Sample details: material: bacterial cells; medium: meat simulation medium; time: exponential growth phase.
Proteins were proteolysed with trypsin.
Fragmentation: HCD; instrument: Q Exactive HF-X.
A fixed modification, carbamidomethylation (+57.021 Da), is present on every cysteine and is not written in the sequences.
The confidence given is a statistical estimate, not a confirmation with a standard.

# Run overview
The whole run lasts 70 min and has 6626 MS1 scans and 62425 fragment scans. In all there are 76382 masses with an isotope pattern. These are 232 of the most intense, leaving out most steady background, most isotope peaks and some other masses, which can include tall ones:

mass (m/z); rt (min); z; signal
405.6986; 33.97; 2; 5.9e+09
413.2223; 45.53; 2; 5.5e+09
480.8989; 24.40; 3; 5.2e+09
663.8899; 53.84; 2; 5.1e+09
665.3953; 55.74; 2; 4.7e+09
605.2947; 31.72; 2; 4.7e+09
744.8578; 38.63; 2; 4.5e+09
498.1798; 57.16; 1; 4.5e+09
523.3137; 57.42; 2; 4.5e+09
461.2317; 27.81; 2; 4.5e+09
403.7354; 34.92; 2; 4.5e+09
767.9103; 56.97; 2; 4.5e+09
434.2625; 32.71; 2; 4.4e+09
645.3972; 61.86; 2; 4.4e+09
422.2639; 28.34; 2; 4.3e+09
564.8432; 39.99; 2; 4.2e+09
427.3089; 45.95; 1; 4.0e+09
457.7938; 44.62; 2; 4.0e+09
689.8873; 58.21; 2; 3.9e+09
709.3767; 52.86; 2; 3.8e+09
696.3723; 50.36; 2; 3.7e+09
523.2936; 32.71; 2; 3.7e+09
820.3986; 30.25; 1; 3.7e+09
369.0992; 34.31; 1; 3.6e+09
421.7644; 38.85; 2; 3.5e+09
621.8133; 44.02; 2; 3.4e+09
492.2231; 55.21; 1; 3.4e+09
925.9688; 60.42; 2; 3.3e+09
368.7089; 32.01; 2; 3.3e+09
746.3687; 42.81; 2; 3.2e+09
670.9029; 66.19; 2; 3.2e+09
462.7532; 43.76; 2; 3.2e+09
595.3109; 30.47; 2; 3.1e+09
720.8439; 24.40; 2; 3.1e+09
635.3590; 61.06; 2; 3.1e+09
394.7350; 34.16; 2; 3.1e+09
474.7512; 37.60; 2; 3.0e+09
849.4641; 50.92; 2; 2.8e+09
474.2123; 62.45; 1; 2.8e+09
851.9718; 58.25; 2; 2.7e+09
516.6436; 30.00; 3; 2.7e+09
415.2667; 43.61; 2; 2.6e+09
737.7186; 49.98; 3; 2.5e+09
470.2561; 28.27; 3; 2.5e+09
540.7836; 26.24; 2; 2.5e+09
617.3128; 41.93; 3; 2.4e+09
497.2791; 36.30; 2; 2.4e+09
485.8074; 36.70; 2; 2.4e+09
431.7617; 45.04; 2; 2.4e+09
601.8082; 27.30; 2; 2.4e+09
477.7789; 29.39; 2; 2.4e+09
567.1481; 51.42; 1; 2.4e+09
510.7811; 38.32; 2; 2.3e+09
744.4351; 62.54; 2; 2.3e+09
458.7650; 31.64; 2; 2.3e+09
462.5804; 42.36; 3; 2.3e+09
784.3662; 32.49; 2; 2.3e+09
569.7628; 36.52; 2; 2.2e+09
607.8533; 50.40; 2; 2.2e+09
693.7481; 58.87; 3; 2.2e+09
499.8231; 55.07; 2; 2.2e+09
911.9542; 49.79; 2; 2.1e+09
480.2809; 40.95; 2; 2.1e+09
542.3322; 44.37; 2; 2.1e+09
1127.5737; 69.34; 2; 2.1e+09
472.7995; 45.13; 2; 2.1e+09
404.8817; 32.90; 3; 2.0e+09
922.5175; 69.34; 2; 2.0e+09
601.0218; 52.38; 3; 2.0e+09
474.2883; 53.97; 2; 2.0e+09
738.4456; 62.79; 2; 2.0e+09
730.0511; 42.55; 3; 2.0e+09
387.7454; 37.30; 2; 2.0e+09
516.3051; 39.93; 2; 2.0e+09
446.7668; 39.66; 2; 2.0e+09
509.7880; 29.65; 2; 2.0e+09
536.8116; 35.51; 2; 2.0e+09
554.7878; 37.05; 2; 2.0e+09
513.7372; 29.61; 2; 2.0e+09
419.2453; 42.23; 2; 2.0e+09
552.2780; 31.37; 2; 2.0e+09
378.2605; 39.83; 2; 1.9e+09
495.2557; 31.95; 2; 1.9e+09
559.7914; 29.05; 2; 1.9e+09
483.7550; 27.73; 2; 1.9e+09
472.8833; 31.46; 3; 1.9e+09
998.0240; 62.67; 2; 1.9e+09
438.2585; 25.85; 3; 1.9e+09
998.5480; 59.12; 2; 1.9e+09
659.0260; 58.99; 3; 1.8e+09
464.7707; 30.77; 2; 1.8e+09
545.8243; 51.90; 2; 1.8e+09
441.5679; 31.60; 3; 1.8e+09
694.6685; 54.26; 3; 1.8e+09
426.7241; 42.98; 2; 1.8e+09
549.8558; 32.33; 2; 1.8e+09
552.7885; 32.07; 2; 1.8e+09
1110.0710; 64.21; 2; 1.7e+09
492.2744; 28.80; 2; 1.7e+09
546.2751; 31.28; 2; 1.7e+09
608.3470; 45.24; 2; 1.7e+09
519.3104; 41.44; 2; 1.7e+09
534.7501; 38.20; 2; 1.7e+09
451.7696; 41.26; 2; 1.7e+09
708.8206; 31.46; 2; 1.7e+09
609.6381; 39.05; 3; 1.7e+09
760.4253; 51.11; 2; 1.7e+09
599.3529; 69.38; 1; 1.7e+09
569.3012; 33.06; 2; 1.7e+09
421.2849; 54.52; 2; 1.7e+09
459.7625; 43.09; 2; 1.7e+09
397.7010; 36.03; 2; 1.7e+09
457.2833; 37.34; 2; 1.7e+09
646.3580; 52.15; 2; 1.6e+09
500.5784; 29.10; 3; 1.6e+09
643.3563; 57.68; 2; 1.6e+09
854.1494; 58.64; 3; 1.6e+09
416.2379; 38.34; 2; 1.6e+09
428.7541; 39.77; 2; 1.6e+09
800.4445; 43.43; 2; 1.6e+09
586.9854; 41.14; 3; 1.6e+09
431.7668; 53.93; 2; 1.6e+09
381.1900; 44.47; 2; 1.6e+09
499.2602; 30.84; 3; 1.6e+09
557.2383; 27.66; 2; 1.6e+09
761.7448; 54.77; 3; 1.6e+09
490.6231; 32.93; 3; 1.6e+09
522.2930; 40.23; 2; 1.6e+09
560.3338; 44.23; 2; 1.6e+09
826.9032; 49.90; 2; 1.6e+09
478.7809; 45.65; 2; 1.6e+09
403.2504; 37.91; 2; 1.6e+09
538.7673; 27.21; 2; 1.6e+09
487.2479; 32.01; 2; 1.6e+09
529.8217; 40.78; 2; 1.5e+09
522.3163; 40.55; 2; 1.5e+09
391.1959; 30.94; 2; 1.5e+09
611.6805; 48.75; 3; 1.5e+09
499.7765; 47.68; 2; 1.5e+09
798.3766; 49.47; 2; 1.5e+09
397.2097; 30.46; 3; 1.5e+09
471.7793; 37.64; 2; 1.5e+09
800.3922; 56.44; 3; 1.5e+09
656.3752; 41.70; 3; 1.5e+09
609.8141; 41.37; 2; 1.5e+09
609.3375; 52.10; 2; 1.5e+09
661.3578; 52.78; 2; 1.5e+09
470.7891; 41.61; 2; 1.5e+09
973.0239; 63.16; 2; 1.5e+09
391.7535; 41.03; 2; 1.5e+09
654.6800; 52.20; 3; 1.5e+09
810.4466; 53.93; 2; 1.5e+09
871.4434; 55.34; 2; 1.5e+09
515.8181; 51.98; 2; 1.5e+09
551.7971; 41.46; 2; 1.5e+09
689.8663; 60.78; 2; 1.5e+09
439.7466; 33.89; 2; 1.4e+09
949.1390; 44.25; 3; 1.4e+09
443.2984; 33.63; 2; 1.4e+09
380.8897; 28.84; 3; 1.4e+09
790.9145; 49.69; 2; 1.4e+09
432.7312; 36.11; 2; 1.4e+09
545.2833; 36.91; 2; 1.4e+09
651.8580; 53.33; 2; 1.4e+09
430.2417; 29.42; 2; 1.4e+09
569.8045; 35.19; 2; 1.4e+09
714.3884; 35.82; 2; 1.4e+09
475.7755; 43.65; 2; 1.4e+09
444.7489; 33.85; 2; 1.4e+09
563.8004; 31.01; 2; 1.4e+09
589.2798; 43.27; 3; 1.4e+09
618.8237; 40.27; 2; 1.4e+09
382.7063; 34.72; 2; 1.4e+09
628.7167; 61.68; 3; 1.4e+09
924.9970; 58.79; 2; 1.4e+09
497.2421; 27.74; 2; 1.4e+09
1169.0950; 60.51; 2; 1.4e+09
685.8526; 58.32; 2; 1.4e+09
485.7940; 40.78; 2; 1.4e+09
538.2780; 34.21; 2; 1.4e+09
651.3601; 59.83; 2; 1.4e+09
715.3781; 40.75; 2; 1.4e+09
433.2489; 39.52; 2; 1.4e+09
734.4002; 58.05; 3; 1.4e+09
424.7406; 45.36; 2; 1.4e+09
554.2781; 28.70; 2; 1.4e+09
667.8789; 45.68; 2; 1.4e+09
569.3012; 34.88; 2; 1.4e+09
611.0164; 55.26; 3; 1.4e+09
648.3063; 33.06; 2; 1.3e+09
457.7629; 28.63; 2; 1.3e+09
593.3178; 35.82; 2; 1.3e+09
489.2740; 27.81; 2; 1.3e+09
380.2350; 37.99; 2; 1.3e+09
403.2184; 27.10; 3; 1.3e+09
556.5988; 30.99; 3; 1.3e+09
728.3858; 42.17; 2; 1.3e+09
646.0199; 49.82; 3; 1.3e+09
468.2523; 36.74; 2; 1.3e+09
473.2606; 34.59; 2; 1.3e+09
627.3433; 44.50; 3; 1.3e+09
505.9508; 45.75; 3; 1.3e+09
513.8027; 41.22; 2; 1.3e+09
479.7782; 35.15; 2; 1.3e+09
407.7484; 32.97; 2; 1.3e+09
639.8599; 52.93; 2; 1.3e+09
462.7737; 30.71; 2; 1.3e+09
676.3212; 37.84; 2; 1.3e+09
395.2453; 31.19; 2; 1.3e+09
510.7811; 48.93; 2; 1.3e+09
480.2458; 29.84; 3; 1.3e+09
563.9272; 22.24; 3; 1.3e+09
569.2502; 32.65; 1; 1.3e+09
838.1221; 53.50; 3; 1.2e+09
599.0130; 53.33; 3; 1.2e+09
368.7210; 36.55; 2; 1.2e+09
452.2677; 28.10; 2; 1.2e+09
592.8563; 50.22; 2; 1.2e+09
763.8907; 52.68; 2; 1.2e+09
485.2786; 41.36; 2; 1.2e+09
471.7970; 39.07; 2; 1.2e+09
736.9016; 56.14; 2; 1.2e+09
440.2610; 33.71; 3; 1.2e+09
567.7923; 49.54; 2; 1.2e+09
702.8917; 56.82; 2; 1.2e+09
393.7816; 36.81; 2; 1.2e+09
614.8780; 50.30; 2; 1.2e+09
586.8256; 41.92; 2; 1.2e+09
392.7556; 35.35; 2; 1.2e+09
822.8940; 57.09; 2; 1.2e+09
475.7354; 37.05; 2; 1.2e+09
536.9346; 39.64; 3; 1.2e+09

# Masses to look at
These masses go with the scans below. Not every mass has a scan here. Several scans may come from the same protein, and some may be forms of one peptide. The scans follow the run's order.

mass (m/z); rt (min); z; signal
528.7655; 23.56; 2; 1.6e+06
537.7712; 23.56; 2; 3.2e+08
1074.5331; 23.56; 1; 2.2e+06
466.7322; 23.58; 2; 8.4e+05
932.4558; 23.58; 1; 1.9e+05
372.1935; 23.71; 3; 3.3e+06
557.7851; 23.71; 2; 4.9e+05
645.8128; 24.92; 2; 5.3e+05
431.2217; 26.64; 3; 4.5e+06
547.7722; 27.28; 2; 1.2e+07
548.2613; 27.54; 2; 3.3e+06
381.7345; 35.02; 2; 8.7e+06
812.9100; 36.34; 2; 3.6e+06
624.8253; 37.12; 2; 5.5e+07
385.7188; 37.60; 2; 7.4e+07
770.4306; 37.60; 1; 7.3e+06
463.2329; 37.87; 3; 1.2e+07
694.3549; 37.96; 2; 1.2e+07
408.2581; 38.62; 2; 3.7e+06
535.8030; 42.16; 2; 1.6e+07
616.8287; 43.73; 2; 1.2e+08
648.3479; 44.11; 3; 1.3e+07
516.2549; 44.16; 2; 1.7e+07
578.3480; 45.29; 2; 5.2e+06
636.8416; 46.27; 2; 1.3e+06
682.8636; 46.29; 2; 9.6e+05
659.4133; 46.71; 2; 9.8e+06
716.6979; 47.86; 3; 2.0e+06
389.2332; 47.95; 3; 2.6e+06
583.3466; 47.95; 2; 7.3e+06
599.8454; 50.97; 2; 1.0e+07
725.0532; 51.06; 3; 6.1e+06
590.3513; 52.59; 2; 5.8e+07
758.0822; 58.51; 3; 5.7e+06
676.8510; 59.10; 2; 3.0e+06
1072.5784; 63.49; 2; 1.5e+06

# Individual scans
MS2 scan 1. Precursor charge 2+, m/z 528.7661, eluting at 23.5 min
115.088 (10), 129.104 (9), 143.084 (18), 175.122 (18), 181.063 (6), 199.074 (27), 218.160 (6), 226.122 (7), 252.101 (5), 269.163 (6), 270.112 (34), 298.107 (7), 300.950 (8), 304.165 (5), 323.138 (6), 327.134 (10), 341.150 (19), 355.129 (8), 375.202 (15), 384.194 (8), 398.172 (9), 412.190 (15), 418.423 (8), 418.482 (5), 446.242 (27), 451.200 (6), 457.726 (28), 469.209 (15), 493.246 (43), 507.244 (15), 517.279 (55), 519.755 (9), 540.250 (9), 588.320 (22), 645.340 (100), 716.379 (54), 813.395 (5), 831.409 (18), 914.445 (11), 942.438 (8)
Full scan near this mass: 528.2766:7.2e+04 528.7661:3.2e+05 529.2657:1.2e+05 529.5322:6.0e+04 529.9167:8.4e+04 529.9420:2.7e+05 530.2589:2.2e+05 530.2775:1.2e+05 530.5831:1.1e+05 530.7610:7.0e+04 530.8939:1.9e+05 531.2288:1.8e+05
Proposed peptide: AAT[Dehydrated]DAGAAAAER
ID confidence: likely
Other candidates: AATD[Dehydrated]AGAAAAER (long shot)
The site of the modification is ambiguous.
From: BMC domain-containing protein (RAK27_04080, A0AAW9K0D6)
Fragment ions (best match): {"a2": 115.088, "b2": 143.084, "y1": 175.122, "int. T[Dehydrated]D-H2O": 181.063, "int. T[Dehydrated]D": 199.074, "b3": 226.122, "int. AT[Dehydrated]D-H2O": 252.101, "int. AT[Dehydrated]D": 270.112, "y2": 304.165, "b4-H2O": 323.138, "int. T[Dehydrated]DAG": 327.134, "b4": 341.150, "y3": 375.202, "a5": 384.194, "b5": 412.190, "y4": 446.242, "b6-H2O": 451.200, "y10++": 457.726, "b6": 469.209, "y11++": 493.246, "y5": 517.279, "precursor-H2O++": 519.755, "b7": 540.250, "y6": 588.320, "y7": 645.340, "y8": 716.379, "y9-H2O": 813.395, "y9": 831.409, "y10": 914.445}

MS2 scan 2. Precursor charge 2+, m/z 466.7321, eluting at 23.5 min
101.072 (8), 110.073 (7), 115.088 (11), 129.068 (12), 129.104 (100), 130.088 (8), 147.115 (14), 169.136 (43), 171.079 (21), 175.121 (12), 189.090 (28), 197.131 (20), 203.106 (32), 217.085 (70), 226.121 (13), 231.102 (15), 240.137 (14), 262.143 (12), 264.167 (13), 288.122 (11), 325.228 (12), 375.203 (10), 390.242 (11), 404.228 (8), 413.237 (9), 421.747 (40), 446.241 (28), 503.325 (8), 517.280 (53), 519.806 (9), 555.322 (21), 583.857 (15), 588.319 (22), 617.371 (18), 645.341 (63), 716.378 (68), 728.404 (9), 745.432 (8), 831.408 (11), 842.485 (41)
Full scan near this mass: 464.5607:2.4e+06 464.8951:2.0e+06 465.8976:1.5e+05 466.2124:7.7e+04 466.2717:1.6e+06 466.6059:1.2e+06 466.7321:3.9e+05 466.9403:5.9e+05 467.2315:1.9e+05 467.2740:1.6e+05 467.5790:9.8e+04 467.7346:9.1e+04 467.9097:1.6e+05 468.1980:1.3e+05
Proposed peptide: TDAGAAAAER
ID confidence: near certain
From: BMC domain-containing protein (RAK27_04080, A0AAW9K0D6)
Fragment ions: {"int. AG-CO": 101.072, "int. AG": 129.068, "y1": 175.121, "a2": 189.090, "b2": 217.085, "b3": 288.122, "y3": 375.203, "y4": 446.241, "y5": 517.280, "y6": 588.319, "y7": 645.341, "y8": 716.378, "y9": 831.408}

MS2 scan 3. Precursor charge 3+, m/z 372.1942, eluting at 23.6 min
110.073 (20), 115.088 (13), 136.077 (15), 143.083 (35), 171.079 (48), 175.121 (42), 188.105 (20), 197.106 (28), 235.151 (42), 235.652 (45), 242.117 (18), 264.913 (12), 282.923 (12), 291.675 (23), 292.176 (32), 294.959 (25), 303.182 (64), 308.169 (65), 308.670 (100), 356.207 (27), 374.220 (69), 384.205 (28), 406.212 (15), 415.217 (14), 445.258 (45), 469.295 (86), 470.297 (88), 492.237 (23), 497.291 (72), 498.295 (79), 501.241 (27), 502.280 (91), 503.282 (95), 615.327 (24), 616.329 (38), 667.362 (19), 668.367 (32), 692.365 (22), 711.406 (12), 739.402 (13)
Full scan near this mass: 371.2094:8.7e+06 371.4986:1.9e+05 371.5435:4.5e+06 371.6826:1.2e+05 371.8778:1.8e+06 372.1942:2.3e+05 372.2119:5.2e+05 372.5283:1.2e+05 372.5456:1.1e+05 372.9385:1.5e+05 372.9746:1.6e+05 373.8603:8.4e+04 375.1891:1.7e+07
Proposed peptide: LGDHTTESVR
ID confidence: very likely
From: Beta-lactamase (bla, A0AAW9K0Q3)
Fragment ions: {"H immonium": 110.073, "y1": 175.121, "y7-H2O++": 406.212, "y7++": 415.217, "y9-H2O++": 492.237, "y9++": 501.241, "y6": 692.365}

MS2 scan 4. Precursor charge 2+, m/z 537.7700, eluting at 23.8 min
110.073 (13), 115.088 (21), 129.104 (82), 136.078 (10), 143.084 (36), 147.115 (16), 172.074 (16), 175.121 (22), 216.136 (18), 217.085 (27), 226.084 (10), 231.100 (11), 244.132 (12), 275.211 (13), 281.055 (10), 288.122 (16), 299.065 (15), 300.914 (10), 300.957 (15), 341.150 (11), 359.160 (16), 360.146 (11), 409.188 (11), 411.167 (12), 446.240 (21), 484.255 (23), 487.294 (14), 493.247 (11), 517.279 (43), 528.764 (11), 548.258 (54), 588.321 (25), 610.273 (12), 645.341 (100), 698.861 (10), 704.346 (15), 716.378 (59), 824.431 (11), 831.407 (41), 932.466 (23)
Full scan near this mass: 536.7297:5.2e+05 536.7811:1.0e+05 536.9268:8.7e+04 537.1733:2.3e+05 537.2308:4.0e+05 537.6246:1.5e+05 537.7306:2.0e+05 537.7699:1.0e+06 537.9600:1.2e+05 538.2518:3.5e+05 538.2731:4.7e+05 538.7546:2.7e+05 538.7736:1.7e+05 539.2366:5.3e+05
Relative to scan 2, the neutral mass is about 142.08 Da heavier. The two peak together, so the shorter may have broken off the longer in the ion source. Recurring here: scan 2's y1, y4, y5, y6, y7, y8 and y9. Moved by the same mass: scan 2's b2 to 359.160 (b4 here).
Proposed peptide: AATDAGAAAAER
ID confidence: near certain
From: BMC domain-containing protein (RAK27_04080, A0AAW9K0D6)
Fragment ions: {"a2": 115.088, "b2": 143.084, "y1": 175.121, "a3": 216.136, "int. TD": 217.085, "b3": 244.132, "int. ATD": 288.122, "b4-H2O": 341.150, "b4": 359.160, "y4": 446.240, "y11-H2O++": 493.247, "y5": 517.279, "precursor-H2O++": 528.764, "y6": 588.321, "y7": 645.341, "y8": 716.378, "y9": 831.407, "y10": 932.466}

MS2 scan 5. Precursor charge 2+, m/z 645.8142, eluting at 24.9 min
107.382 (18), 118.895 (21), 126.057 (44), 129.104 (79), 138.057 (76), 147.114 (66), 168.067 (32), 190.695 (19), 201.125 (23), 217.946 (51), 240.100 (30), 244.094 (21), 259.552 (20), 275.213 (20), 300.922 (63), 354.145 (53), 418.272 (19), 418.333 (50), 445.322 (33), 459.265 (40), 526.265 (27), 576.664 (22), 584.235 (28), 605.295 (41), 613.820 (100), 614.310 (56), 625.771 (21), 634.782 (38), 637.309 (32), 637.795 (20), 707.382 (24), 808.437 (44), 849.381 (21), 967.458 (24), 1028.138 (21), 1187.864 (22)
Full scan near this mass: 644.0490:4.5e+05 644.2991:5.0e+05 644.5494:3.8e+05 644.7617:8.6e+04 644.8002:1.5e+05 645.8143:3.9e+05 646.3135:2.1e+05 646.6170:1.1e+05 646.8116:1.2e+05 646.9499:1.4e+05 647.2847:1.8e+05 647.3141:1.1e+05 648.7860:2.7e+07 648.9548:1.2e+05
Proposed peptide: [Gln->pyro-Glu]-QQNETM[Oxidation]DGLKK
ID confidence: near certain
From: Transcription-repair-coupling factor (mfd, A0AAW9JMN0)
Fragment ions: {"y1-H2O": 129.104, "y1": 147.114, "b2": 240.100, "y2": 275.213, "b3": 354.145, "y4": 445.322, "y9++": 526.265, "b5": 584.235, "precursor-NH3++": 637.309, "y6": 707.382, "y7": 808.437}

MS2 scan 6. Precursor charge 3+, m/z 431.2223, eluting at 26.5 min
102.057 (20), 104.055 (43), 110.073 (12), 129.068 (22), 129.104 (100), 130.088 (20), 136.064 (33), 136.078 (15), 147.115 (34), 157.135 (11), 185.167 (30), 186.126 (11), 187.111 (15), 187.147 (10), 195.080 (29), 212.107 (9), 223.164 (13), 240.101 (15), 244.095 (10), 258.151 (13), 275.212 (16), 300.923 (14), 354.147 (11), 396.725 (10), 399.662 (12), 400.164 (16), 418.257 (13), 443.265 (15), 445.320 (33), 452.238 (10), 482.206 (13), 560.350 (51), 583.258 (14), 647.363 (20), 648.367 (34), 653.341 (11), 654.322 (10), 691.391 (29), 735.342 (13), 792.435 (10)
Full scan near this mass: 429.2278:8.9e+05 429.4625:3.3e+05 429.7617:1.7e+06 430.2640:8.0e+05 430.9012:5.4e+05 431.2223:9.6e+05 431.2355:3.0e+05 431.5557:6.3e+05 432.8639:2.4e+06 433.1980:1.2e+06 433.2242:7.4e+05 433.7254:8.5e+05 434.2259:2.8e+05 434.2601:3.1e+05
Against scan 5, this peptide measures about 1.03 Da heavier. The peaks in common include scan 5's y1, y2 and y4.
Proposed peptide: QQNETMDGLKK
ID confidence: near certain
From: Transcription-repair-coupling factor (mfd, A0AAW9JMN0)
Fragment ions: {"E immonium": 102.057, "M immonium": 104.055, "y1-H2O": 129.104, "y1-NH3": 130.088, "y1": 147.115, "y4++": 223.164, "b2-NH3": 240.101, "y2": 275.212, "b3-NH3": 354.147, "y7++": 396.725, "y4": 445.320, "y8-H2O++": 452.238, "b4-H2O": 482.206, "y5": 560.350, "b5-H2O": 583.258, "y6": 691.391, "y7": 792.435}

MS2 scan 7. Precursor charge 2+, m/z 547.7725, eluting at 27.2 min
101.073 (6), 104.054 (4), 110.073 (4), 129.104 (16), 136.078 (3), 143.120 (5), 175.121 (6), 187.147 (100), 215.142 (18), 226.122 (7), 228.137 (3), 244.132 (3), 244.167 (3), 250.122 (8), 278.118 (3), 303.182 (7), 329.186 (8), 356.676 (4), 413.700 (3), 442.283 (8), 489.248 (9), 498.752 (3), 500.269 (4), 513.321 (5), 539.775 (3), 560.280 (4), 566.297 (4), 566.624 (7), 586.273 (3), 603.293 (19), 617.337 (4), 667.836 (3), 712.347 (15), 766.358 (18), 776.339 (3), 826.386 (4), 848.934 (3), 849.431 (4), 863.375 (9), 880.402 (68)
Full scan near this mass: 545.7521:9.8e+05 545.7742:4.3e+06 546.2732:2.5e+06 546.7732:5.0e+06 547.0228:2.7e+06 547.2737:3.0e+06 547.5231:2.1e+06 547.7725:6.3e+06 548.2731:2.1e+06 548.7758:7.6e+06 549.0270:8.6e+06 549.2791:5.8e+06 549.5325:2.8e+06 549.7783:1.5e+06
Proposed peptide: TINYNGEQR
ID confidence: near certain
From: Beta-lactamase (bla, A0AAW9K0Q3)
Fragment ions: {"Q immonium": 101.073, "Y immonium": 136.078, "y1": 175.121, "a2": 187.147, "b2": 215.142, "int. IN": 228.137, "int. NY-CO": 250.122, "int. NY": 278.118, "y2": 303.182, "b3": 329.186, "y4": 489.248, "y5": 603.293, "y6": 766.358, "y7-NH3": 863.375, "y7": 880.402}

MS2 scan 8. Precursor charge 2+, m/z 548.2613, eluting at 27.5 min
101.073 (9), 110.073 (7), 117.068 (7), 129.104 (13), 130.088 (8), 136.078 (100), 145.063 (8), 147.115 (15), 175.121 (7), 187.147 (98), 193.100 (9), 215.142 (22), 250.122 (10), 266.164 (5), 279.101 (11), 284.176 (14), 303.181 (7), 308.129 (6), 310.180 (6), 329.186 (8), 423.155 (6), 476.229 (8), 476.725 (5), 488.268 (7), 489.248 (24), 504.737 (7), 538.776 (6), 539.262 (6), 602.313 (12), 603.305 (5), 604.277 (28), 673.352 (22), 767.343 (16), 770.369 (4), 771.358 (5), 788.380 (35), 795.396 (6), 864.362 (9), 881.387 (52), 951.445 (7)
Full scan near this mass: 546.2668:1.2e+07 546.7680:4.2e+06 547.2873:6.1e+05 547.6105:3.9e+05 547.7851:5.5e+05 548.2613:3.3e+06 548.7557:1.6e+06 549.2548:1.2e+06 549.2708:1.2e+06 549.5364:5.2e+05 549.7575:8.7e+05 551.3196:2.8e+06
Compared with scan 7, this peptide measures about 0.98 Da heavier. Recurring here: scan 7's b2, b3, y1, y2 and y4. Shifted by that mass: that scan's y5 to 604.277, y6 to 767.343, y7 to 881.387.
Proposed peptide: TINYN[Deamidated]GEQR
ID confidence: near certain
From: Beta-lactamase (bla, A0AAW9K0Q3)
Fragment ions: {"Q immonium": 101.073, "Y immonium": 136.078, "y1": 175.121, "a2": 187.147, "b2": 215.142, "int. YN[Deamidated]": 279.101, "y2": 303.181, "b3": 329.186, "y4": 489.248, "precursor-H2O++": 539.262, "y5": 604.277, "y6": 767.343, "y7-NH3": 864.362, "y7": 881.387}

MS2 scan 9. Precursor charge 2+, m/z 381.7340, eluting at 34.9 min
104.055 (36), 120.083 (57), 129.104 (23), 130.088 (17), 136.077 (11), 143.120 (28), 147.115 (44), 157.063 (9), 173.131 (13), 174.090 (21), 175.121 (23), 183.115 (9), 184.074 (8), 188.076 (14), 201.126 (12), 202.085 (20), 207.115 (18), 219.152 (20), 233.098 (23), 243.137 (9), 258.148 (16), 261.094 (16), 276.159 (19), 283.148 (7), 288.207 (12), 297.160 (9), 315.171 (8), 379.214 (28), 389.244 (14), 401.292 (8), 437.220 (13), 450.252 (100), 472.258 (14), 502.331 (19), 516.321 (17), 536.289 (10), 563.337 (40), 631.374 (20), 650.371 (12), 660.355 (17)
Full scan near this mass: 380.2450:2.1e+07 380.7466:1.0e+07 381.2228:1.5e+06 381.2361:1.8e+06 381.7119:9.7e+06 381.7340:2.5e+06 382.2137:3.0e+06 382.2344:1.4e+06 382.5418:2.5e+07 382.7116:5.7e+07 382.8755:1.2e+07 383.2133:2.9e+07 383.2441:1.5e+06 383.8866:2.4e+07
Proposed peptide: FVANIAK
ID confidence: long shot
From: Transcription-repair-coupling factor (mfd, A0AAW9JMN0), if the peptide is right
Fragment ions: {"F immonium": 120.083, "y1-H2O": 129.104, "y1-NH3": 130.088, "y1": 147.115, "y2-NH3": 201.126, "a2": 219.152, "y5": 516.321}

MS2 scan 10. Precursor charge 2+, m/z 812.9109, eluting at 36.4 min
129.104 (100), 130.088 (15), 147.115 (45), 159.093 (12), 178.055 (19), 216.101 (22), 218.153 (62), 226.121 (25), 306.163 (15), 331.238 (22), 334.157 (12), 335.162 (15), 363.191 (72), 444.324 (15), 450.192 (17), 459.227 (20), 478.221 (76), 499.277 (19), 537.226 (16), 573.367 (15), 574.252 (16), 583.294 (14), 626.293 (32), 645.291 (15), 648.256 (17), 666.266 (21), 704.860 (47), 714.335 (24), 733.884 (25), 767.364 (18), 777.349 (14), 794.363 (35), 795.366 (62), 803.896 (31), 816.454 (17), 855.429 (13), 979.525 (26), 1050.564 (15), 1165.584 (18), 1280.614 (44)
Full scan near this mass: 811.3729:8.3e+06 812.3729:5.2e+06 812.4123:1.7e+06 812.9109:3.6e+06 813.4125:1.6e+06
Proposed peptide: TNKDDAYQDELIAK as its M+1 isotope
ID confidence: near certain
From: Beta-lactamase (bla, A0AAW9K0Q3)
Fragment ions: {"y1-H2O": 129.104, "y1-NH3": 130.088, "y1": 147.115, "b2": 216.101, "y2": 218.153, "y3": 331.238, "y4": 444.324, "b4": 459.227, "y5": 573.367, "b5": 574.252, "y10++": 583.294, "b6": 645.291, "y12++": 704.860, "precursor-NH3++": 803.896, "y7": 816.454, "y8": 979.525, "y9": 1050.564, "y10": 1165.584, "y11": 1280.614}

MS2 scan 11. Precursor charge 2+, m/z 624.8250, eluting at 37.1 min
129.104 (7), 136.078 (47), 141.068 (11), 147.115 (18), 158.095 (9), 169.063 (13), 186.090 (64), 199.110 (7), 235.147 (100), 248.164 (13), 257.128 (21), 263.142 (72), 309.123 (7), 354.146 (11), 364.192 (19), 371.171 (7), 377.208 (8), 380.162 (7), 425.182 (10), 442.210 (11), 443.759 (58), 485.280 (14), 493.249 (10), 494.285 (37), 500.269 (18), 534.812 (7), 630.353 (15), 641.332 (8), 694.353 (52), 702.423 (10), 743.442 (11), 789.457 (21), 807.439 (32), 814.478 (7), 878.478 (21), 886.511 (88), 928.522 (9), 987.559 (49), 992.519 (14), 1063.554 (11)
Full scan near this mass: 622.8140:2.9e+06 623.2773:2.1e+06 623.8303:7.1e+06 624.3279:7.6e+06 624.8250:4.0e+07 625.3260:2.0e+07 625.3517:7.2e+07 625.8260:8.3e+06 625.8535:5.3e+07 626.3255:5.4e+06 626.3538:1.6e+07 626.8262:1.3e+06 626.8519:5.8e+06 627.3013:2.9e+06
Proposed peptide: ANANALGM[Oxidation]IETK
ID confidence: near certain
From: BMC domain-containing protein (RAK27_04080, A0AAW9K0D6)
Fragment ions: {"y1-H2O": 129.104, "y1": 147.115, "a2": 158.095, "b2-NH3": 169.063, "b2": 186.090, "y2": 248.164, "b3": 257.128, "b4-NH3": 354.146, "b4": 371.171, "y3": 377.208, "b5-NH3": 425.182, "b5": 442.210, "y6-CH4SO": 630.353, "y6": 694.353, "y7-CH4SO": 743.442, "y7": 807.439, "y8-CH4SO": 814.478, "y8": 878.478, "y9-CH4SO": 928.522, "y9": 992.519, "y10": 1063.554}
Probable co-eluting peptide: YVTPSSQQLVK/2 at m/z 625.36, with b2 263.142, b3 364.192, y6 702.423, y7 789.457, y8 886.511, y9 987.559

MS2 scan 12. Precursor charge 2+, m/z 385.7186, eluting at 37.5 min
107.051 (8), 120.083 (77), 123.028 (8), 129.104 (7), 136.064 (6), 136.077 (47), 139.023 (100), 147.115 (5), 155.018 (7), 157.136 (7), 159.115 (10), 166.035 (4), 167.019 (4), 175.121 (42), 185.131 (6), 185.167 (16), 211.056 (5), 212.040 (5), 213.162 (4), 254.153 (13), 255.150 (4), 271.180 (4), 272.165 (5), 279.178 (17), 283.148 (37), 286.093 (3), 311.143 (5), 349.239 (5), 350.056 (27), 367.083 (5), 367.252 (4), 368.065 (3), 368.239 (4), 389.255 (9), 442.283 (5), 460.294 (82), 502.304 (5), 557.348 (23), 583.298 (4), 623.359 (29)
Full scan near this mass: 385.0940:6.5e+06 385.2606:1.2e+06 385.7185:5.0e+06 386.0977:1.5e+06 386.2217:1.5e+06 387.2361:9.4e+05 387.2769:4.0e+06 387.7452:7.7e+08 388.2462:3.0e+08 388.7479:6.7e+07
Proposed peptide: FYAKGGK
ID confidence: very likely
From: Toxin Cry1Ac domain D-VI-related protein (RAK27_13010, A0AAW9JSS3)
Fragment ions: {"F immonium": 120.083, "y1-H2O": 129.104, "Y immonium": 136.077, "y1": 147.115, "a2": 283.148, "b2": 311.143, "y4": 389.255, "y5": 460.294, "y6": 623.359}

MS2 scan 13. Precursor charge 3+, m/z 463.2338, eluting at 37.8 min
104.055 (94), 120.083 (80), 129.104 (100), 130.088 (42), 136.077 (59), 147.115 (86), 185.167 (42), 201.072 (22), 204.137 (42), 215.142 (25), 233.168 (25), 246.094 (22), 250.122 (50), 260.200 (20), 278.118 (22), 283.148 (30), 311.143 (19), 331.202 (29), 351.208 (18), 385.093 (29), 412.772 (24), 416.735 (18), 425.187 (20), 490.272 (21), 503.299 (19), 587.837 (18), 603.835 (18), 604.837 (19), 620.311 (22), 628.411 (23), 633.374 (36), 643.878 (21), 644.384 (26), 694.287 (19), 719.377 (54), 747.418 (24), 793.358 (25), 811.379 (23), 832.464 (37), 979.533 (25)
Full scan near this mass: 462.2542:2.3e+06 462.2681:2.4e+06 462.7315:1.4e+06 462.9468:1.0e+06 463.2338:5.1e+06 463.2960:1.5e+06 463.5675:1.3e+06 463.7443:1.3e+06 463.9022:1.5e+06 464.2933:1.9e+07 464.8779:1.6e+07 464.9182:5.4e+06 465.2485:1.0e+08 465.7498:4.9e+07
Proposed peptide: MNYFITDKNNK
ID confidence: near certain
From: Phospholipase (RAK27_09735, A0AAW9K397)
Fragment ions: {"M immonium": 104.055, "F immonium": 120.083, "y1-H2O": 129.104, "y1-NH3": 130.088, "Y immonium": 136.077, "y1": 147.115, "int. IT": 215.142, "b2": 246.094, "int. NY-CO": 250.122, "int. NY": 278.118, "int. YF-CO": 283.148, "int. YF": 311.143, "y7++": 416.735, "int. NYF": 425.187, "y8++": 490.272, "y4": 503.299, "y10-NH3++": 620.311, "y6": 719.377, "y7": 832.464, "y8": 979.533}

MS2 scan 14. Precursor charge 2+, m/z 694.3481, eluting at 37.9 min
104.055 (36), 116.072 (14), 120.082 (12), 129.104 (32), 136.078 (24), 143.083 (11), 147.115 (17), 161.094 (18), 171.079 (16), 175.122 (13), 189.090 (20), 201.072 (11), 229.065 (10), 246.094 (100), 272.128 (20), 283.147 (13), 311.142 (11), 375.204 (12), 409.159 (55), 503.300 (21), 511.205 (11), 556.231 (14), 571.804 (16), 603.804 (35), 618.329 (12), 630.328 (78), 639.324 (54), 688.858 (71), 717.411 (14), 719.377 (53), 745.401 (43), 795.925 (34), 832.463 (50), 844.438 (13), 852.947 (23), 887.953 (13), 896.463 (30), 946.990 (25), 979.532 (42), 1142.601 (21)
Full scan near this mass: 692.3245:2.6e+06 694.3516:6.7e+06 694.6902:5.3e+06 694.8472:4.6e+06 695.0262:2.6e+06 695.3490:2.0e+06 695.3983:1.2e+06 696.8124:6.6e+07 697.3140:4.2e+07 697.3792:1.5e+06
Same neutral mass as scan 13, in a different charge state and at about the same time. Recurring here: scan 13's b2, y1, y4, y6, y7 and y8.
Proposed peptide: MNYFITDKNNK
ID confidence: near certain
From: Phospholipase (RAK27_09735, A0AAW9K397)
Fragment ions: {"M immonium": 104.055, "F immonium": 120.082, "y1-H2O": 129.104, "Y immonium": 136.078, "y1": 147.115, "b2-NH3": 229.065, "b2": 246.094, "int. YF-CO": 283.147, "int. YF": 311.142, "y3": 375.204, "b3": 409.159, "y4": 503.300, "b4": 556.231, "y9++": 571.804, "y5": 618.329, "y6": 719.377, "y7": 832.463, "y8": 979.532, "y9": 1142.601}

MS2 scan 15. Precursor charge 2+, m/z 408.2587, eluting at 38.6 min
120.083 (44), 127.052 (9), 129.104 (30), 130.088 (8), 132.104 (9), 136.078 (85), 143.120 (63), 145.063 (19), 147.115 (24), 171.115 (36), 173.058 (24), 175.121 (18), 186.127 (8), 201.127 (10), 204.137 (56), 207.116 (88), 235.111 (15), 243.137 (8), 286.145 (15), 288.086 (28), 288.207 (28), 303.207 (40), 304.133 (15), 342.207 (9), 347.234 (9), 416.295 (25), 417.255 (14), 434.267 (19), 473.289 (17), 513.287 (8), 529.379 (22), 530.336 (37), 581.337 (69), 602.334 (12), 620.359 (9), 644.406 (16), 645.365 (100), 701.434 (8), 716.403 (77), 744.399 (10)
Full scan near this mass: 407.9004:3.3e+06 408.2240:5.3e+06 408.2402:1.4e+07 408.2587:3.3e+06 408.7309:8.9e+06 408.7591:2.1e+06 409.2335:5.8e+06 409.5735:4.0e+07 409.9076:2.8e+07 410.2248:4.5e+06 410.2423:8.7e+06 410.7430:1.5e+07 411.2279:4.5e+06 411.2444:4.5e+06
Proposed peptide: SKLVAGQL
ID confidence: long shot
From: Transcription-repair-coupling factor (mfd, A0AAW9JMN0), if the peptide is right
Fragment ions: {"y1": 132.104, "y2-NH3": 243.137}

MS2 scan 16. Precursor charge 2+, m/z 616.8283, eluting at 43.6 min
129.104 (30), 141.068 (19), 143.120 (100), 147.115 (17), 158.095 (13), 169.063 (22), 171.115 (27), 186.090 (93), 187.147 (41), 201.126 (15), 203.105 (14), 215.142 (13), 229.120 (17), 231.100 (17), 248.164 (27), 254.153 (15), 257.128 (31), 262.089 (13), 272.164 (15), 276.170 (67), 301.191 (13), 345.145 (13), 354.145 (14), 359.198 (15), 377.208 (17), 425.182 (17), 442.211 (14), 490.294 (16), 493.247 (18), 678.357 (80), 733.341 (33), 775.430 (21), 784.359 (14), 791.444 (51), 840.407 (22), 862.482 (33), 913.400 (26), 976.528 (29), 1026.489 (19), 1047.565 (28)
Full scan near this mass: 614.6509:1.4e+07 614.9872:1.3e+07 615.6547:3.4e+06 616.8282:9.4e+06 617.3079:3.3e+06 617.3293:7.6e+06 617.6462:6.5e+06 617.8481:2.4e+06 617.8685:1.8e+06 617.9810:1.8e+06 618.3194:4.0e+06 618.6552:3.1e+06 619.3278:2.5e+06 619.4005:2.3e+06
Against scan 11, this peptide measures about 15.99 Da lighter. The peaks in common include that scan's b2, b3, b5, y1, y2 and y3. Moved by the same mass: that scan's y6 to 678.357, y7 to 791.444, y8 to 862.482, y9 to 976.528, y10 to 1047.565.
Proposed peptide: ANANALGMIETK
ID confidence: near certain
From: BMC domain-containing protein (RAK27_04080, A0AAW9K0D6)
Fragment ions: {"y1-H2O": 129.104, "y1": 147.115, "a2": 158.095, "b2-NH3": 169.063, "b2": 186.090, "int. ET-CO": 203.105, "int. ET": 231.100, "y2": 248.164, "b3": 257.128, "b4-NH3": 354.145, "y3-H2O": 359.198, "y3": 377.208, "b5-NH3": 425.182, "b5": 442.211, "y4": 490.294, "y6": 678.357, "y7": 791.444, "y8": 862.482, "y9": 976.528, "y10": 1047.565}
Probable co-eluting peptide: GITINTSHIEYETDTR/3 at m/z 617.31, with b2 171.115, b3 272.164, y2 276.170, y6 784.359, y7 913.400, y8 1026.489

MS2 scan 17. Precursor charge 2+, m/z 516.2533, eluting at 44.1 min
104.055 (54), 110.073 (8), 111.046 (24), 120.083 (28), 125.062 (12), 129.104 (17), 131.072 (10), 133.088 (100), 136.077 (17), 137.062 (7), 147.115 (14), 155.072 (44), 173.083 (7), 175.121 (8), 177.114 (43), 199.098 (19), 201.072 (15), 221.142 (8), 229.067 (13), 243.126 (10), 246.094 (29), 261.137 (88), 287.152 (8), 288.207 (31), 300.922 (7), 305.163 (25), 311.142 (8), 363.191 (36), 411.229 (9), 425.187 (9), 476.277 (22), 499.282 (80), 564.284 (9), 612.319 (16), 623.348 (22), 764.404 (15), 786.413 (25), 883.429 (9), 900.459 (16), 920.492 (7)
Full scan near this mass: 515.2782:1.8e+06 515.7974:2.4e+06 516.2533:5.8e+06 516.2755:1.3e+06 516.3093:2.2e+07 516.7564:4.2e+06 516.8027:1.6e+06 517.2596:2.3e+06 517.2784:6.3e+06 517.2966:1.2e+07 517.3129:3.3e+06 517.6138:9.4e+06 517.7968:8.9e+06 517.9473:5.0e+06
Against scan 13, the neutral mass is about 356.19 Da lighter. Shared peaks include that scan's b2 and y1. Moved by the same mass: that scan's y6 to 363.191 (y3 here), y7 to 476.277 (y4 here), y8 to 623.348 (y5 here).
Proposed peptide: MNYFITDK
ID confidence: near certain
From: Phospholipase (RAK27_09735, A0AAW9K397)
Fragment ions: {"M immonium": 104.055, "F immonium": 120.083, "y1-H2O": 129.104, "Y immonium": 136.077, "y1": 147.115, "b2-NH3": 229.067, "b2": 246.094, "y3": 363.191, "int. NYF": 425.187, "y4": 476.277, "y5": 623.348, "y6": 786.413, "y7-NH3": 883.429, "y7": 900.459}

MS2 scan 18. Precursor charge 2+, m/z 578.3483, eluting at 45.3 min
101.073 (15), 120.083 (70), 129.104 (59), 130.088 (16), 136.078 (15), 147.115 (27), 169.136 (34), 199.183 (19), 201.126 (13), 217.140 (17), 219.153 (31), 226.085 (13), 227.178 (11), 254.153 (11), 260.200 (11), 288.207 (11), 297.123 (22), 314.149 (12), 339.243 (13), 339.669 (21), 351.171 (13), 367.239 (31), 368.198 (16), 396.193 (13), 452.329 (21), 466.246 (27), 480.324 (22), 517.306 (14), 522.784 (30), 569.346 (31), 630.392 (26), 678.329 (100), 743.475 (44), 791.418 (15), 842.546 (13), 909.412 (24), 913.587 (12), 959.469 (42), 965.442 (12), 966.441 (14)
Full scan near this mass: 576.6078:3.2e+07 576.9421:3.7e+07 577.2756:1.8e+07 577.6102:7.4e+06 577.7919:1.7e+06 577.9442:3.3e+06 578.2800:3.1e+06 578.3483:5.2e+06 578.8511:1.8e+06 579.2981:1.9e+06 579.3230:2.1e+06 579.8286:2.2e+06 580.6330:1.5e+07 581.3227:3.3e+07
Proposed peptide: QNAVLLEQIK
ID confidence: near certain
From: Magnesium transporter CorA family protein (RAK27_12255, A0AAW9K849)
Fragment ions: {"a1": 101.073, "y1-H2O": 129.104, "y1-NH3": 130.088, "y1": 147.115, "b2-NH3": 226.085, "y2": 260.200, "b3-NH3": 297.123, "b3": 314.149, "b4-NH3": 396.193, "y4": 517.306, "precursor-H2O++": 569.346, "y5": 630.392, "y6": 743.475, "y7": 842.546, "y8": 913.587}

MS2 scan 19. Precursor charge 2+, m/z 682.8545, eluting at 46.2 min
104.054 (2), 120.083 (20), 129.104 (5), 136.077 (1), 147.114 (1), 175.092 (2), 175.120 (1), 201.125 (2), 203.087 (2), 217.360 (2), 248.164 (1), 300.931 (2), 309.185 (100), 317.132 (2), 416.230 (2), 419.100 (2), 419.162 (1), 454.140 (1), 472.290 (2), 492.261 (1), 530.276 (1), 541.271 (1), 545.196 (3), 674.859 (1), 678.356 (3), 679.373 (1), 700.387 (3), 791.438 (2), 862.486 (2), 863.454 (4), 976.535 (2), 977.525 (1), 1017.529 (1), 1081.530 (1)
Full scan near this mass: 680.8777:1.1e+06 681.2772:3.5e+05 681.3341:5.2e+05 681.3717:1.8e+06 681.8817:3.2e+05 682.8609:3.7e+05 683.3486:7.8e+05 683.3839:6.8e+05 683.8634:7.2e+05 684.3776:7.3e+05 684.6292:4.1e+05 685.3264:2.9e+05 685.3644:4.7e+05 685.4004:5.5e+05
Proposed peptide: MANANALGMIETK as its M+1 isotope
ID confidence: very likely
From: BMC domain-containing protein (RAK27_04080, A0AAW9K0D6)
Fragment ions: {"M immonium": 104.054, "y1-H2O": 129.104, "y1": 147.114, "a2": 175.092, "b2": 203.087, "y2": 248.164, "b3": 317.132, "y6": 678.356, "y7": 791.438, "y8": 862.486, "y9": 976.535}

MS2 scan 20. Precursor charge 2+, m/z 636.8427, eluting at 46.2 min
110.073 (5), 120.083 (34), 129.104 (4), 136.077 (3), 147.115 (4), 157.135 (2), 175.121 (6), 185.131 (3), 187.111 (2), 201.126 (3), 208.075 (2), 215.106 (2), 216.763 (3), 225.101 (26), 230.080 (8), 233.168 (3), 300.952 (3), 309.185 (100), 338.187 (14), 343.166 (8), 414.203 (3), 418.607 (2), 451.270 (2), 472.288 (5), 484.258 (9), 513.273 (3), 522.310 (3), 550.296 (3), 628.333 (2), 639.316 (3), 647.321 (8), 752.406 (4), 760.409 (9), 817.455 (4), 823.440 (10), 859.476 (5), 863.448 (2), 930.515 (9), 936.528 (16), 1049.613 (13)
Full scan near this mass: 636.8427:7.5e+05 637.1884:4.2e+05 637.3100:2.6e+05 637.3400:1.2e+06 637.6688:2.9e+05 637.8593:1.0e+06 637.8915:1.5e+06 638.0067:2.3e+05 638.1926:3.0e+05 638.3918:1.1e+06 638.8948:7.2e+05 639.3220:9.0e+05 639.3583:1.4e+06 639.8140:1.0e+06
Proposed peptide: NDIAVLYPPN[Deamidated]R
ID confidence: very likely
From: Beta-lactamase (bla, A0AAW9K0Q3)
Fragment ions: {"Y immonium": 136.077, "y1": 175.121, "b2": 230.080, "b3": 343.166, "b4": 414.203, "y4": 484.258, "b5": 513.273, "precursor-NH3++": 628.333, "y5": 647.321, "y6": 760.409, "y7": 859.476, "y8": 930.515}

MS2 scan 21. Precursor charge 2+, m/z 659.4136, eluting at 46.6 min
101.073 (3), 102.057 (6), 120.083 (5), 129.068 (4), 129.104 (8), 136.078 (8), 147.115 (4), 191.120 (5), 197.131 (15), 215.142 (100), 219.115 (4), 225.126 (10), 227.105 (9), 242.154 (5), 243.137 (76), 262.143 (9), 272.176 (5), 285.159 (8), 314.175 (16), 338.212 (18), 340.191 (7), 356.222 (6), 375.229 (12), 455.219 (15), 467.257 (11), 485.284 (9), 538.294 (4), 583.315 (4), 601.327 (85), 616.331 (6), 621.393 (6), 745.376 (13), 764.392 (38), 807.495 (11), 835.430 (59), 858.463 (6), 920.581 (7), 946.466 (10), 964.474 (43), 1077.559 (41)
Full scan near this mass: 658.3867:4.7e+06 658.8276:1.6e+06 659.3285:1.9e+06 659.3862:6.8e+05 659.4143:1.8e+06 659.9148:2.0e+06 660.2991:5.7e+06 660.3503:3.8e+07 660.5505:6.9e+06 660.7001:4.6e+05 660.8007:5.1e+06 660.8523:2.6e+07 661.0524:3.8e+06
Proposed peptide: VGQLLSVHVIPR
ID confidence: likely
From: BMC domain-containing protein (RAK27_04080, A0AAW9K0D6), if the peptide is right
Fragment ions: {"Q immonium": 101.073, "a2": 129.104, "y2": 272.176, "b3": 285.159, "y5": 621.393, "y7": 807.495, "y8": 920.581}

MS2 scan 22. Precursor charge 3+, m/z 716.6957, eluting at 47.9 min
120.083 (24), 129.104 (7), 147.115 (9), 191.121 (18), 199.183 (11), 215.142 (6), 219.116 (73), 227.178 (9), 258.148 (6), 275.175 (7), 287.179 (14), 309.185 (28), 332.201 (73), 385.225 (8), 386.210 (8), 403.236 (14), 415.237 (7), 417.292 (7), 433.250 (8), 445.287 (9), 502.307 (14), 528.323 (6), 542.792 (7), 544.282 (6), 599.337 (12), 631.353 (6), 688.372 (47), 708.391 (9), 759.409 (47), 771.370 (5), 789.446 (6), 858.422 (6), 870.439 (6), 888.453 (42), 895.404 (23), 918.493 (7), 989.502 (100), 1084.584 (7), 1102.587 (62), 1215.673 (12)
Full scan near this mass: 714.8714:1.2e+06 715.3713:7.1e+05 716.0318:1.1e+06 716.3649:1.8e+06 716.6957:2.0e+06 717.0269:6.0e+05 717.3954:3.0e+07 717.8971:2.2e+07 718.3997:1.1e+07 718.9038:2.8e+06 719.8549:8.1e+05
Proposed peptide: RLNEEESEQ[Deamidated]LEDTLIEAK as its M+1 isotope
ID confidence: long shot
Other candidates: RLNEEESEQLEDTLIEAK as its M+2 isotope (long shot); RLN[Deamidated]EEESEQLEDTLIEAK as its M+1 isotope (long shot)
A deamidated peptide is hard to tell from a heavier isotope of the unmodified one.
From: Magnesium transporter CorA family protein (RAK27_12255, A0AAW9K849), if the peptide is right
Fragment ions (best match): {"y1-H2O": 129.104, "y1": 147.115, "b6": 771.370, "y7": 789.446, "b7": 858.422, "y8": 918.493}

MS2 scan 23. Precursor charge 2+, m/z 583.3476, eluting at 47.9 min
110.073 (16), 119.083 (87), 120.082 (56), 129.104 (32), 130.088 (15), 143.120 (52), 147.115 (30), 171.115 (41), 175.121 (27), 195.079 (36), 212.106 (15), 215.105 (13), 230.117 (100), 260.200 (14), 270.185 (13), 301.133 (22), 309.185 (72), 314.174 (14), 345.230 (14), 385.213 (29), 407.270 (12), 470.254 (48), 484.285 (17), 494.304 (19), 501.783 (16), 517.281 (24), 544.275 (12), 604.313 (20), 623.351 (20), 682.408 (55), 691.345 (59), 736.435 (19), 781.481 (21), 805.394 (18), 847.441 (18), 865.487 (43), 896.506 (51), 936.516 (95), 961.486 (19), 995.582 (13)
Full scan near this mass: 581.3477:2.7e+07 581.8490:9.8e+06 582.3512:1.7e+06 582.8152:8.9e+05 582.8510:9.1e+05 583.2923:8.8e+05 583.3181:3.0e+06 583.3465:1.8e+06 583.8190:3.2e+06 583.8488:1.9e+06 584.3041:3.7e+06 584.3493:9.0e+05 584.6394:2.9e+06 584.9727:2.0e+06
Proposed peptide: GLVDVVIGTHR
ID confidence: near certain
From: Transcription-repair-coupling factor (mfd, A0AAW9JMN0)
Fragment ions: {"H immonium": 110.073, "a2": 143.120, "b2": 171.115, "y1": 175.121, "b3": 270.185, "int. VDV": 314.174, "b4": 385.213, "y4": 470.254, "b5": 484.285, "y6": 682.408, "y7": 781.481, "y8": 896.506, "y9": 995.582}
Probable co-eluting peptide: TQAEIESFIK/2 at m/z 583.32, with y1 147.115, b2 230.117, y2 260.200, y3 407.270, y4 494.304, y5 623.351, y6 736.435, y8 936.516

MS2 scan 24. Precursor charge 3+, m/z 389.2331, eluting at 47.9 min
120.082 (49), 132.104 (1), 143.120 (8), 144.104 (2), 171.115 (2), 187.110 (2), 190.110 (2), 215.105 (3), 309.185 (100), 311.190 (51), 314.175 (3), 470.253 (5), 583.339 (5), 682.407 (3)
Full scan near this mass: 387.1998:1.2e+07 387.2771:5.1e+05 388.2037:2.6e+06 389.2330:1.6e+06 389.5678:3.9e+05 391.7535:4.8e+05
Same neutral mass as scan 23, in a different charge state and at about the same time. Shared peaks include scan 23's b2, y4 and y6.
Proposed peptide: GLVDVVIGTHR
ID confidence: very likely
From: Transcription-repair-coupling factor (mfd, A0AAW9JMN0)
Fragment ions: {"a2": 143.120, "b2": 171.115, "y4": 470.253, "b6": 583.339, "y6": 682.407}

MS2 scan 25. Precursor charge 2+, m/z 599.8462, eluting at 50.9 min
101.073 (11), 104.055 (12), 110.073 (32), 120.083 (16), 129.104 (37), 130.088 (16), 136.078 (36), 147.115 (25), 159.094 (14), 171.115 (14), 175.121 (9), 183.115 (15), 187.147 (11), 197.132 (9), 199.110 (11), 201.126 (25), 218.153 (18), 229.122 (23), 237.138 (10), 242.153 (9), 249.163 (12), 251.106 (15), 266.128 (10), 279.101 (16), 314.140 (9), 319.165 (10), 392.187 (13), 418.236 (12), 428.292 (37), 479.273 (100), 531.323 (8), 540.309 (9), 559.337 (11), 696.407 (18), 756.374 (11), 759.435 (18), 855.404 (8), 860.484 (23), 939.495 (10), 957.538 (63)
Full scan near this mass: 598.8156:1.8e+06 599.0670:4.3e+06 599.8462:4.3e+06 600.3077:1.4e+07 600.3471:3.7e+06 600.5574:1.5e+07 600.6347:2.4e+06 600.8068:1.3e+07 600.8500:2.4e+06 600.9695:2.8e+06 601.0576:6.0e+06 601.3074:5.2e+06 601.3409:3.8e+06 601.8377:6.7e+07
Proposed peptide: AGIPTDILVGDK
ID confidence: near certain
From: Beta-lactamase (bla, A0AAW9K0Q3)
Fragment ions: {"a2": 101.073, "y1-H2O": 129.104, "y1-NH3": 130.088, "y1": 147.115, "b3": 242.153, "int. PTD": 314.140, "y3": 319.165, "y4": 418.236, "y9++": 479.273, "y5": 531.323, "int. PTDIL": 540.309, "y7": 759.435, "y8": 860.484, "y9": 957.538}

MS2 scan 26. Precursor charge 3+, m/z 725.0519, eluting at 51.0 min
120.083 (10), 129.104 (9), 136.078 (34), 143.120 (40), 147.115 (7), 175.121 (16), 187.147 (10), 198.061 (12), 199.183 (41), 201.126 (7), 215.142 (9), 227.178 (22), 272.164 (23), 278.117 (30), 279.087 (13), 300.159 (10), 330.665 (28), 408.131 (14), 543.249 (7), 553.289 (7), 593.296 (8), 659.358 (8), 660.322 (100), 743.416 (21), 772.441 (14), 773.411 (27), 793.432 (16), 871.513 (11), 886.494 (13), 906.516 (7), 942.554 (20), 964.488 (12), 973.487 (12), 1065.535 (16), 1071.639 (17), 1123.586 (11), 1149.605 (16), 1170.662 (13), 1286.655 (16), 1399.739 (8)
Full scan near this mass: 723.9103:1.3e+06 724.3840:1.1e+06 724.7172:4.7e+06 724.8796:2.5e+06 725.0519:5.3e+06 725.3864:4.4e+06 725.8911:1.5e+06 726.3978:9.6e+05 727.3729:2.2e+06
Proposed peptide: LLTISNHTNEYIIPQMER as its M+1 isotope
ID confidence: very likely
From: Magnesium transporter CorA family protein (RAK27_12255, A0AAW9K849)
Fragment ions: {"Y immonium": 136.078, "y1": 175.121, "int. LT-CO": 187.147, "a2": 199.183, "int. IS": 201.126, "int. LT": 215.142, "b2": 227.178, "y5++": 330.665, "b10-H2O++": 553.289, "y5": 660.322, "y6": 773.411, "y7": 886.494, "y16-H2O++": 964.488, "y16++": 973.487, "b10": 1123.586, "b11": 1286.655, "b12": 1399.739}

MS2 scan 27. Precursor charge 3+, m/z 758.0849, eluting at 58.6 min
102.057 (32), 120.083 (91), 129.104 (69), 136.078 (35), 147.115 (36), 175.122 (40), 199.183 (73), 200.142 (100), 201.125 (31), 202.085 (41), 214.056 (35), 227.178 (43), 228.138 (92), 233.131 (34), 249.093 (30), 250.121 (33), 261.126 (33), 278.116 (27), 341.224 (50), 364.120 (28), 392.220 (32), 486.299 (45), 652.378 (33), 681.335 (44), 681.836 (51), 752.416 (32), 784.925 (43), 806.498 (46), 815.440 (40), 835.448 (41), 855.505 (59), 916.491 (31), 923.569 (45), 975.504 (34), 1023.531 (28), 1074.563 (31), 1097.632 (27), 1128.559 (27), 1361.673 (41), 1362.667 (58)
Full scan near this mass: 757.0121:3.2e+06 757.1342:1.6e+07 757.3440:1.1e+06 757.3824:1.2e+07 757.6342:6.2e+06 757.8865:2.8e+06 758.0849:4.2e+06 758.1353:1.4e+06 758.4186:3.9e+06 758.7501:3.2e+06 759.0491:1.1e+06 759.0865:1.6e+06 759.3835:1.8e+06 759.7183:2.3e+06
Proposed peptide: KNLLALSDLETGTTYFISGTK
ID confidence: very likely
From: Magnesium transporter CorA family protein (RAK27_12255, A0AAW9K849)
Fragment ions: {"E immonium": 102.057, "F immonium": 120.083, "y1-H2O": 129.104, "Y immonium": 136.078, "y1": 147.115, "int. NLL": 341.224, "y4": 392.220, "y6": 652.378, "precursor-NH3+++": 752.416, "y7": 815.440, "b8": 855.505, "y8": 916.491, "y10": 1074.563, "b10": 1097.632}

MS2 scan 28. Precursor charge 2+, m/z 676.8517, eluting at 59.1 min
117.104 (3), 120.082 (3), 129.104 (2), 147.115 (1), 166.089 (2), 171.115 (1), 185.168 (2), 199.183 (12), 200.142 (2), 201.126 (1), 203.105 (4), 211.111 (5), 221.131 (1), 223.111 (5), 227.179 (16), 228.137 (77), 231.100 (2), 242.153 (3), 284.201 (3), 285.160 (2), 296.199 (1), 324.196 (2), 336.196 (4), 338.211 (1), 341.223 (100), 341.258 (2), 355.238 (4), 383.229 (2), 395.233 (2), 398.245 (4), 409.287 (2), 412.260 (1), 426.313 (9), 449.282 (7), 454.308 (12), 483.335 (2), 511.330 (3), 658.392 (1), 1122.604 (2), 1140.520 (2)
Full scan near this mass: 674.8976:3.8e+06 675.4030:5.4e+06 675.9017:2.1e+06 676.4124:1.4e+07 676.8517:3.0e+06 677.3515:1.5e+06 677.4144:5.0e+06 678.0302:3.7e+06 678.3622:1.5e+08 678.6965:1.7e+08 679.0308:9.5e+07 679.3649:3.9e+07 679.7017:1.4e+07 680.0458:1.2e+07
Proposed peptide: TEDEFVQLLMK
ID confidence: toss-up
From: Sugar ABC transporter ATP-binding protein (RAK27_09705, A0AAW9JWE7), if the peptide is right
Fragment ions: {"F immonium": 120.082, "y1": 147.115, "a2": 203.105, "b2": 231.100, "y9": 1122.604}

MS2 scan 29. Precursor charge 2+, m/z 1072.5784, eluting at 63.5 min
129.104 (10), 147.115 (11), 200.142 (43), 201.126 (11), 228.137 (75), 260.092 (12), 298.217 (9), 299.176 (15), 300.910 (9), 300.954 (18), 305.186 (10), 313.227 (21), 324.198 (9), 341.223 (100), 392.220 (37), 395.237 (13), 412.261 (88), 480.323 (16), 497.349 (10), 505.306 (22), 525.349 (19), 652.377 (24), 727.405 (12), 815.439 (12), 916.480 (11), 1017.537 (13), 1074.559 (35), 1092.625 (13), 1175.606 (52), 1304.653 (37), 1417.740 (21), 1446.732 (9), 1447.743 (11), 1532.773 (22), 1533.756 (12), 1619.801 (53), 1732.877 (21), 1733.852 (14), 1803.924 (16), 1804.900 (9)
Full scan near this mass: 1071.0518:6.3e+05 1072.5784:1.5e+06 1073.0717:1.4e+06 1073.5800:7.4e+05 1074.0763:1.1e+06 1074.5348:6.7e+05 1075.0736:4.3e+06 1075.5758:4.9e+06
Compared with scan 27, the neutral mass is about 128.09 Da lighter. The peaks in common include that scan's y1, y4, y6, y7, y8 and y10. Moved by the same mass: scan 27's b8 to 727.405 (b7 here).
Proposed peptide: NLLALSDLETGTTYFISGTK
ID confidence: near certain
From: Magnesium transporter CorA family protein (RAK27_12255, A0AAW9K849)
Fragment ions: {"y1-H2O": 129.104, "y1": 147.115, "a2": 200.142, "int. LS": 201.126, "b2": 228.137, "int. LLA": 298.217, "y3": 305.186, "a3": 313.227, "b3-NH3": 324.198, "b3": 341.223, "y4": 392.220, "b4-NH3": 395.237, "b4": 412.261, "a5": 497.349, "y5": 505.306, "b5": 525.349, "y6": 652.377, "b7": 727.405, "y7": 815.439, "y8": 916.480, "y9": 1017.537, "y10": 1074.559, "y11": 1175.606, "y12": 1304.653, "y13": 1417.740, "y14": 1532.773, "y15": 1619.801, "y16": 1732.877, "y17": 1803.924}

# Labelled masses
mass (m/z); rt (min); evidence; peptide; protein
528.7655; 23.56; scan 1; AAT[Dehydrated]DAGAAAAER (site uncertain); BMC domain-containing protein (A0AAW9K0D6)
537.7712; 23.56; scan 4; AATDAGAAAAER; BMC domain-containing protein (A0AAW9K0D6)
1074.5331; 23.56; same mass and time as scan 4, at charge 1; AATDAGAAAAER; BMC domain-containing protein (A0AAW9K0D6)
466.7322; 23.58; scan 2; TDAGAAAAER; BMC domain-containing protein (A0AAW9K0D6)
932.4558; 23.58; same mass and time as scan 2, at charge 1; TDAGAAAAER; BMC domain-containing protein (A0AAW9K0D6)
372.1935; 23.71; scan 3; LGDHTTESVR; bla
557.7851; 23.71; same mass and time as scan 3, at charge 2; LGDHTTESVR; bla
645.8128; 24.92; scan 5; [Gln->pyro-Glu]-QQNETM[Oxidation]DGLKK; mfd
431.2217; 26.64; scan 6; QQNETMDGLKK; mfd
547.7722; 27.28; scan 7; TINYNGEQR; bla
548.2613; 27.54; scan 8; TINYN[Deamidated]GEQR; bla
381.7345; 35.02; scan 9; FVANIAK (only a guess); mfd, if the peptide is right
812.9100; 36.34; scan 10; TNKDDAYQDELIAK as its M+1 isotope; bla
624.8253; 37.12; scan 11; ANANALGM[Oxidation]IETK; BMC domain-containing protein (A0AAW9K0D6)
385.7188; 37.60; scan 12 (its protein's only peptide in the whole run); FYAKGGK; Toxin Cry1Ac domain D-VI-related protein (A0AAW9JSS3) (rests on one peptide)
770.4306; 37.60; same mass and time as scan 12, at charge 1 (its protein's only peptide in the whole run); FYAKGGK; Toxin Cry1Ac domain D-VI-related protein (A0AAW9JSS3) (rests on one peptide)
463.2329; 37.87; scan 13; MNYFITDKNNK; Phospholipase (A0AAW9K397)
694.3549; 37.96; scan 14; MNYFITDKNNK; Phospholipase (A0AAW9K397)
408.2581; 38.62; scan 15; SKLVAGQL (only a guess); mfd, if the peptide is right
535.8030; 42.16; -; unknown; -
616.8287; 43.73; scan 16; ANANALGMIETK; BMC domain-containing protein (A0AAW9K0D6)
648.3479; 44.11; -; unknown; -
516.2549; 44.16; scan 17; MNYFITDK; Phospholipase (A0AAW9K397)
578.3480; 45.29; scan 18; QNAVLLEQIK; Magnesium transporter CorA family protein (A0AAW9K849)
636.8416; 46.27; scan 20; NDIAVLYPPN[Deamidated]R; bla
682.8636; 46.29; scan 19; MANANALGMIETK as its M+1 isotope; BMC domain-containing protein (A0AAW9K0D6)
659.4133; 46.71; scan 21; VGQLLSVHVIPR (uncertain); BMC domain-containing protein (A0AAW9K0D6), if the peptide is right
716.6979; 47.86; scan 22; RLNEEESEQ[Deamidated]LEDTLIEAK as its M+1 isotope (only a guess); Magnesium transporter CorA family protein (A0AAW9K849), if the peptide is right
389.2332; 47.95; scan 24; GLVDVVIGTHR; mfd
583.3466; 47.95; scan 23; GLVDVVIGTHR; mfd
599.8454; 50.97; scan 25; AGIPTDILVGDK; bla
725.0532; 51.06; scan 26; LLTISNHTNEYIIPQMER as its M+1 isotope; Magnesium transporter CorA family protein (A0AAW9K849)
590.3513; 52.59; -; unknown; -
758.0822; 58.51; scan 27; KNLLALSDLETGTTYFISGTK; Magnesium transporter CorA family protein (A0AAW9K849)
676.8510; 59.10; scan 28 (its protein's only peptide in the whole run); TEDEFVQLLMK (only a guess); Sugar ABC transporter ATP-binding protein (A0AAW9JWE7), if the peptide is right (rests on one peptide)
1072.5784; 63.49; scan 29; NLLALSDLETGTTYFISGTK; Magnesium transporter CorA family protein (A0AAW9K849)

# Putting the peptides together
- Scans 1, 2, 4, 11, 16 and 19: 4 peptides of BMC domain-containing protein (RAK27_04080, A0AAW9K0D6). These scans cover residues 1-13 and 57-68 of its 94 residues. Scan 21 may belong here too.
- Scans 3, 7, 8, 10, 20 and 25: 5 peptides of Beta-lactamase (bla, A0AAW9K0Q3). These scans cover residues 68-76, 164-173, 232-243, 253-263 and 275-288 of its 299 residues.
- Scans 5, 6, 23 and 24: 2 peptides of Transcription-repair-coupling factor (mfd, A0AAW9JMN0). These scans cover residues 712-733 of its 1177 residues. Scans 9 and 15 may belong here too.
- Scans 13, 14 and 17: 2 peptides of Phospholipase (RAK27_09735, A0AAW9K397). These scans cover residues 1-11 of its 192 residues.
- Scans 18, 26, 27 and 29: 4 peptides of Magnesium transporter CorA family protein (RAK27_12255, A0AAW9K849). These scans cover residues 90-107 and 157-187 of its 301 residues. Scan 22 may belong here too.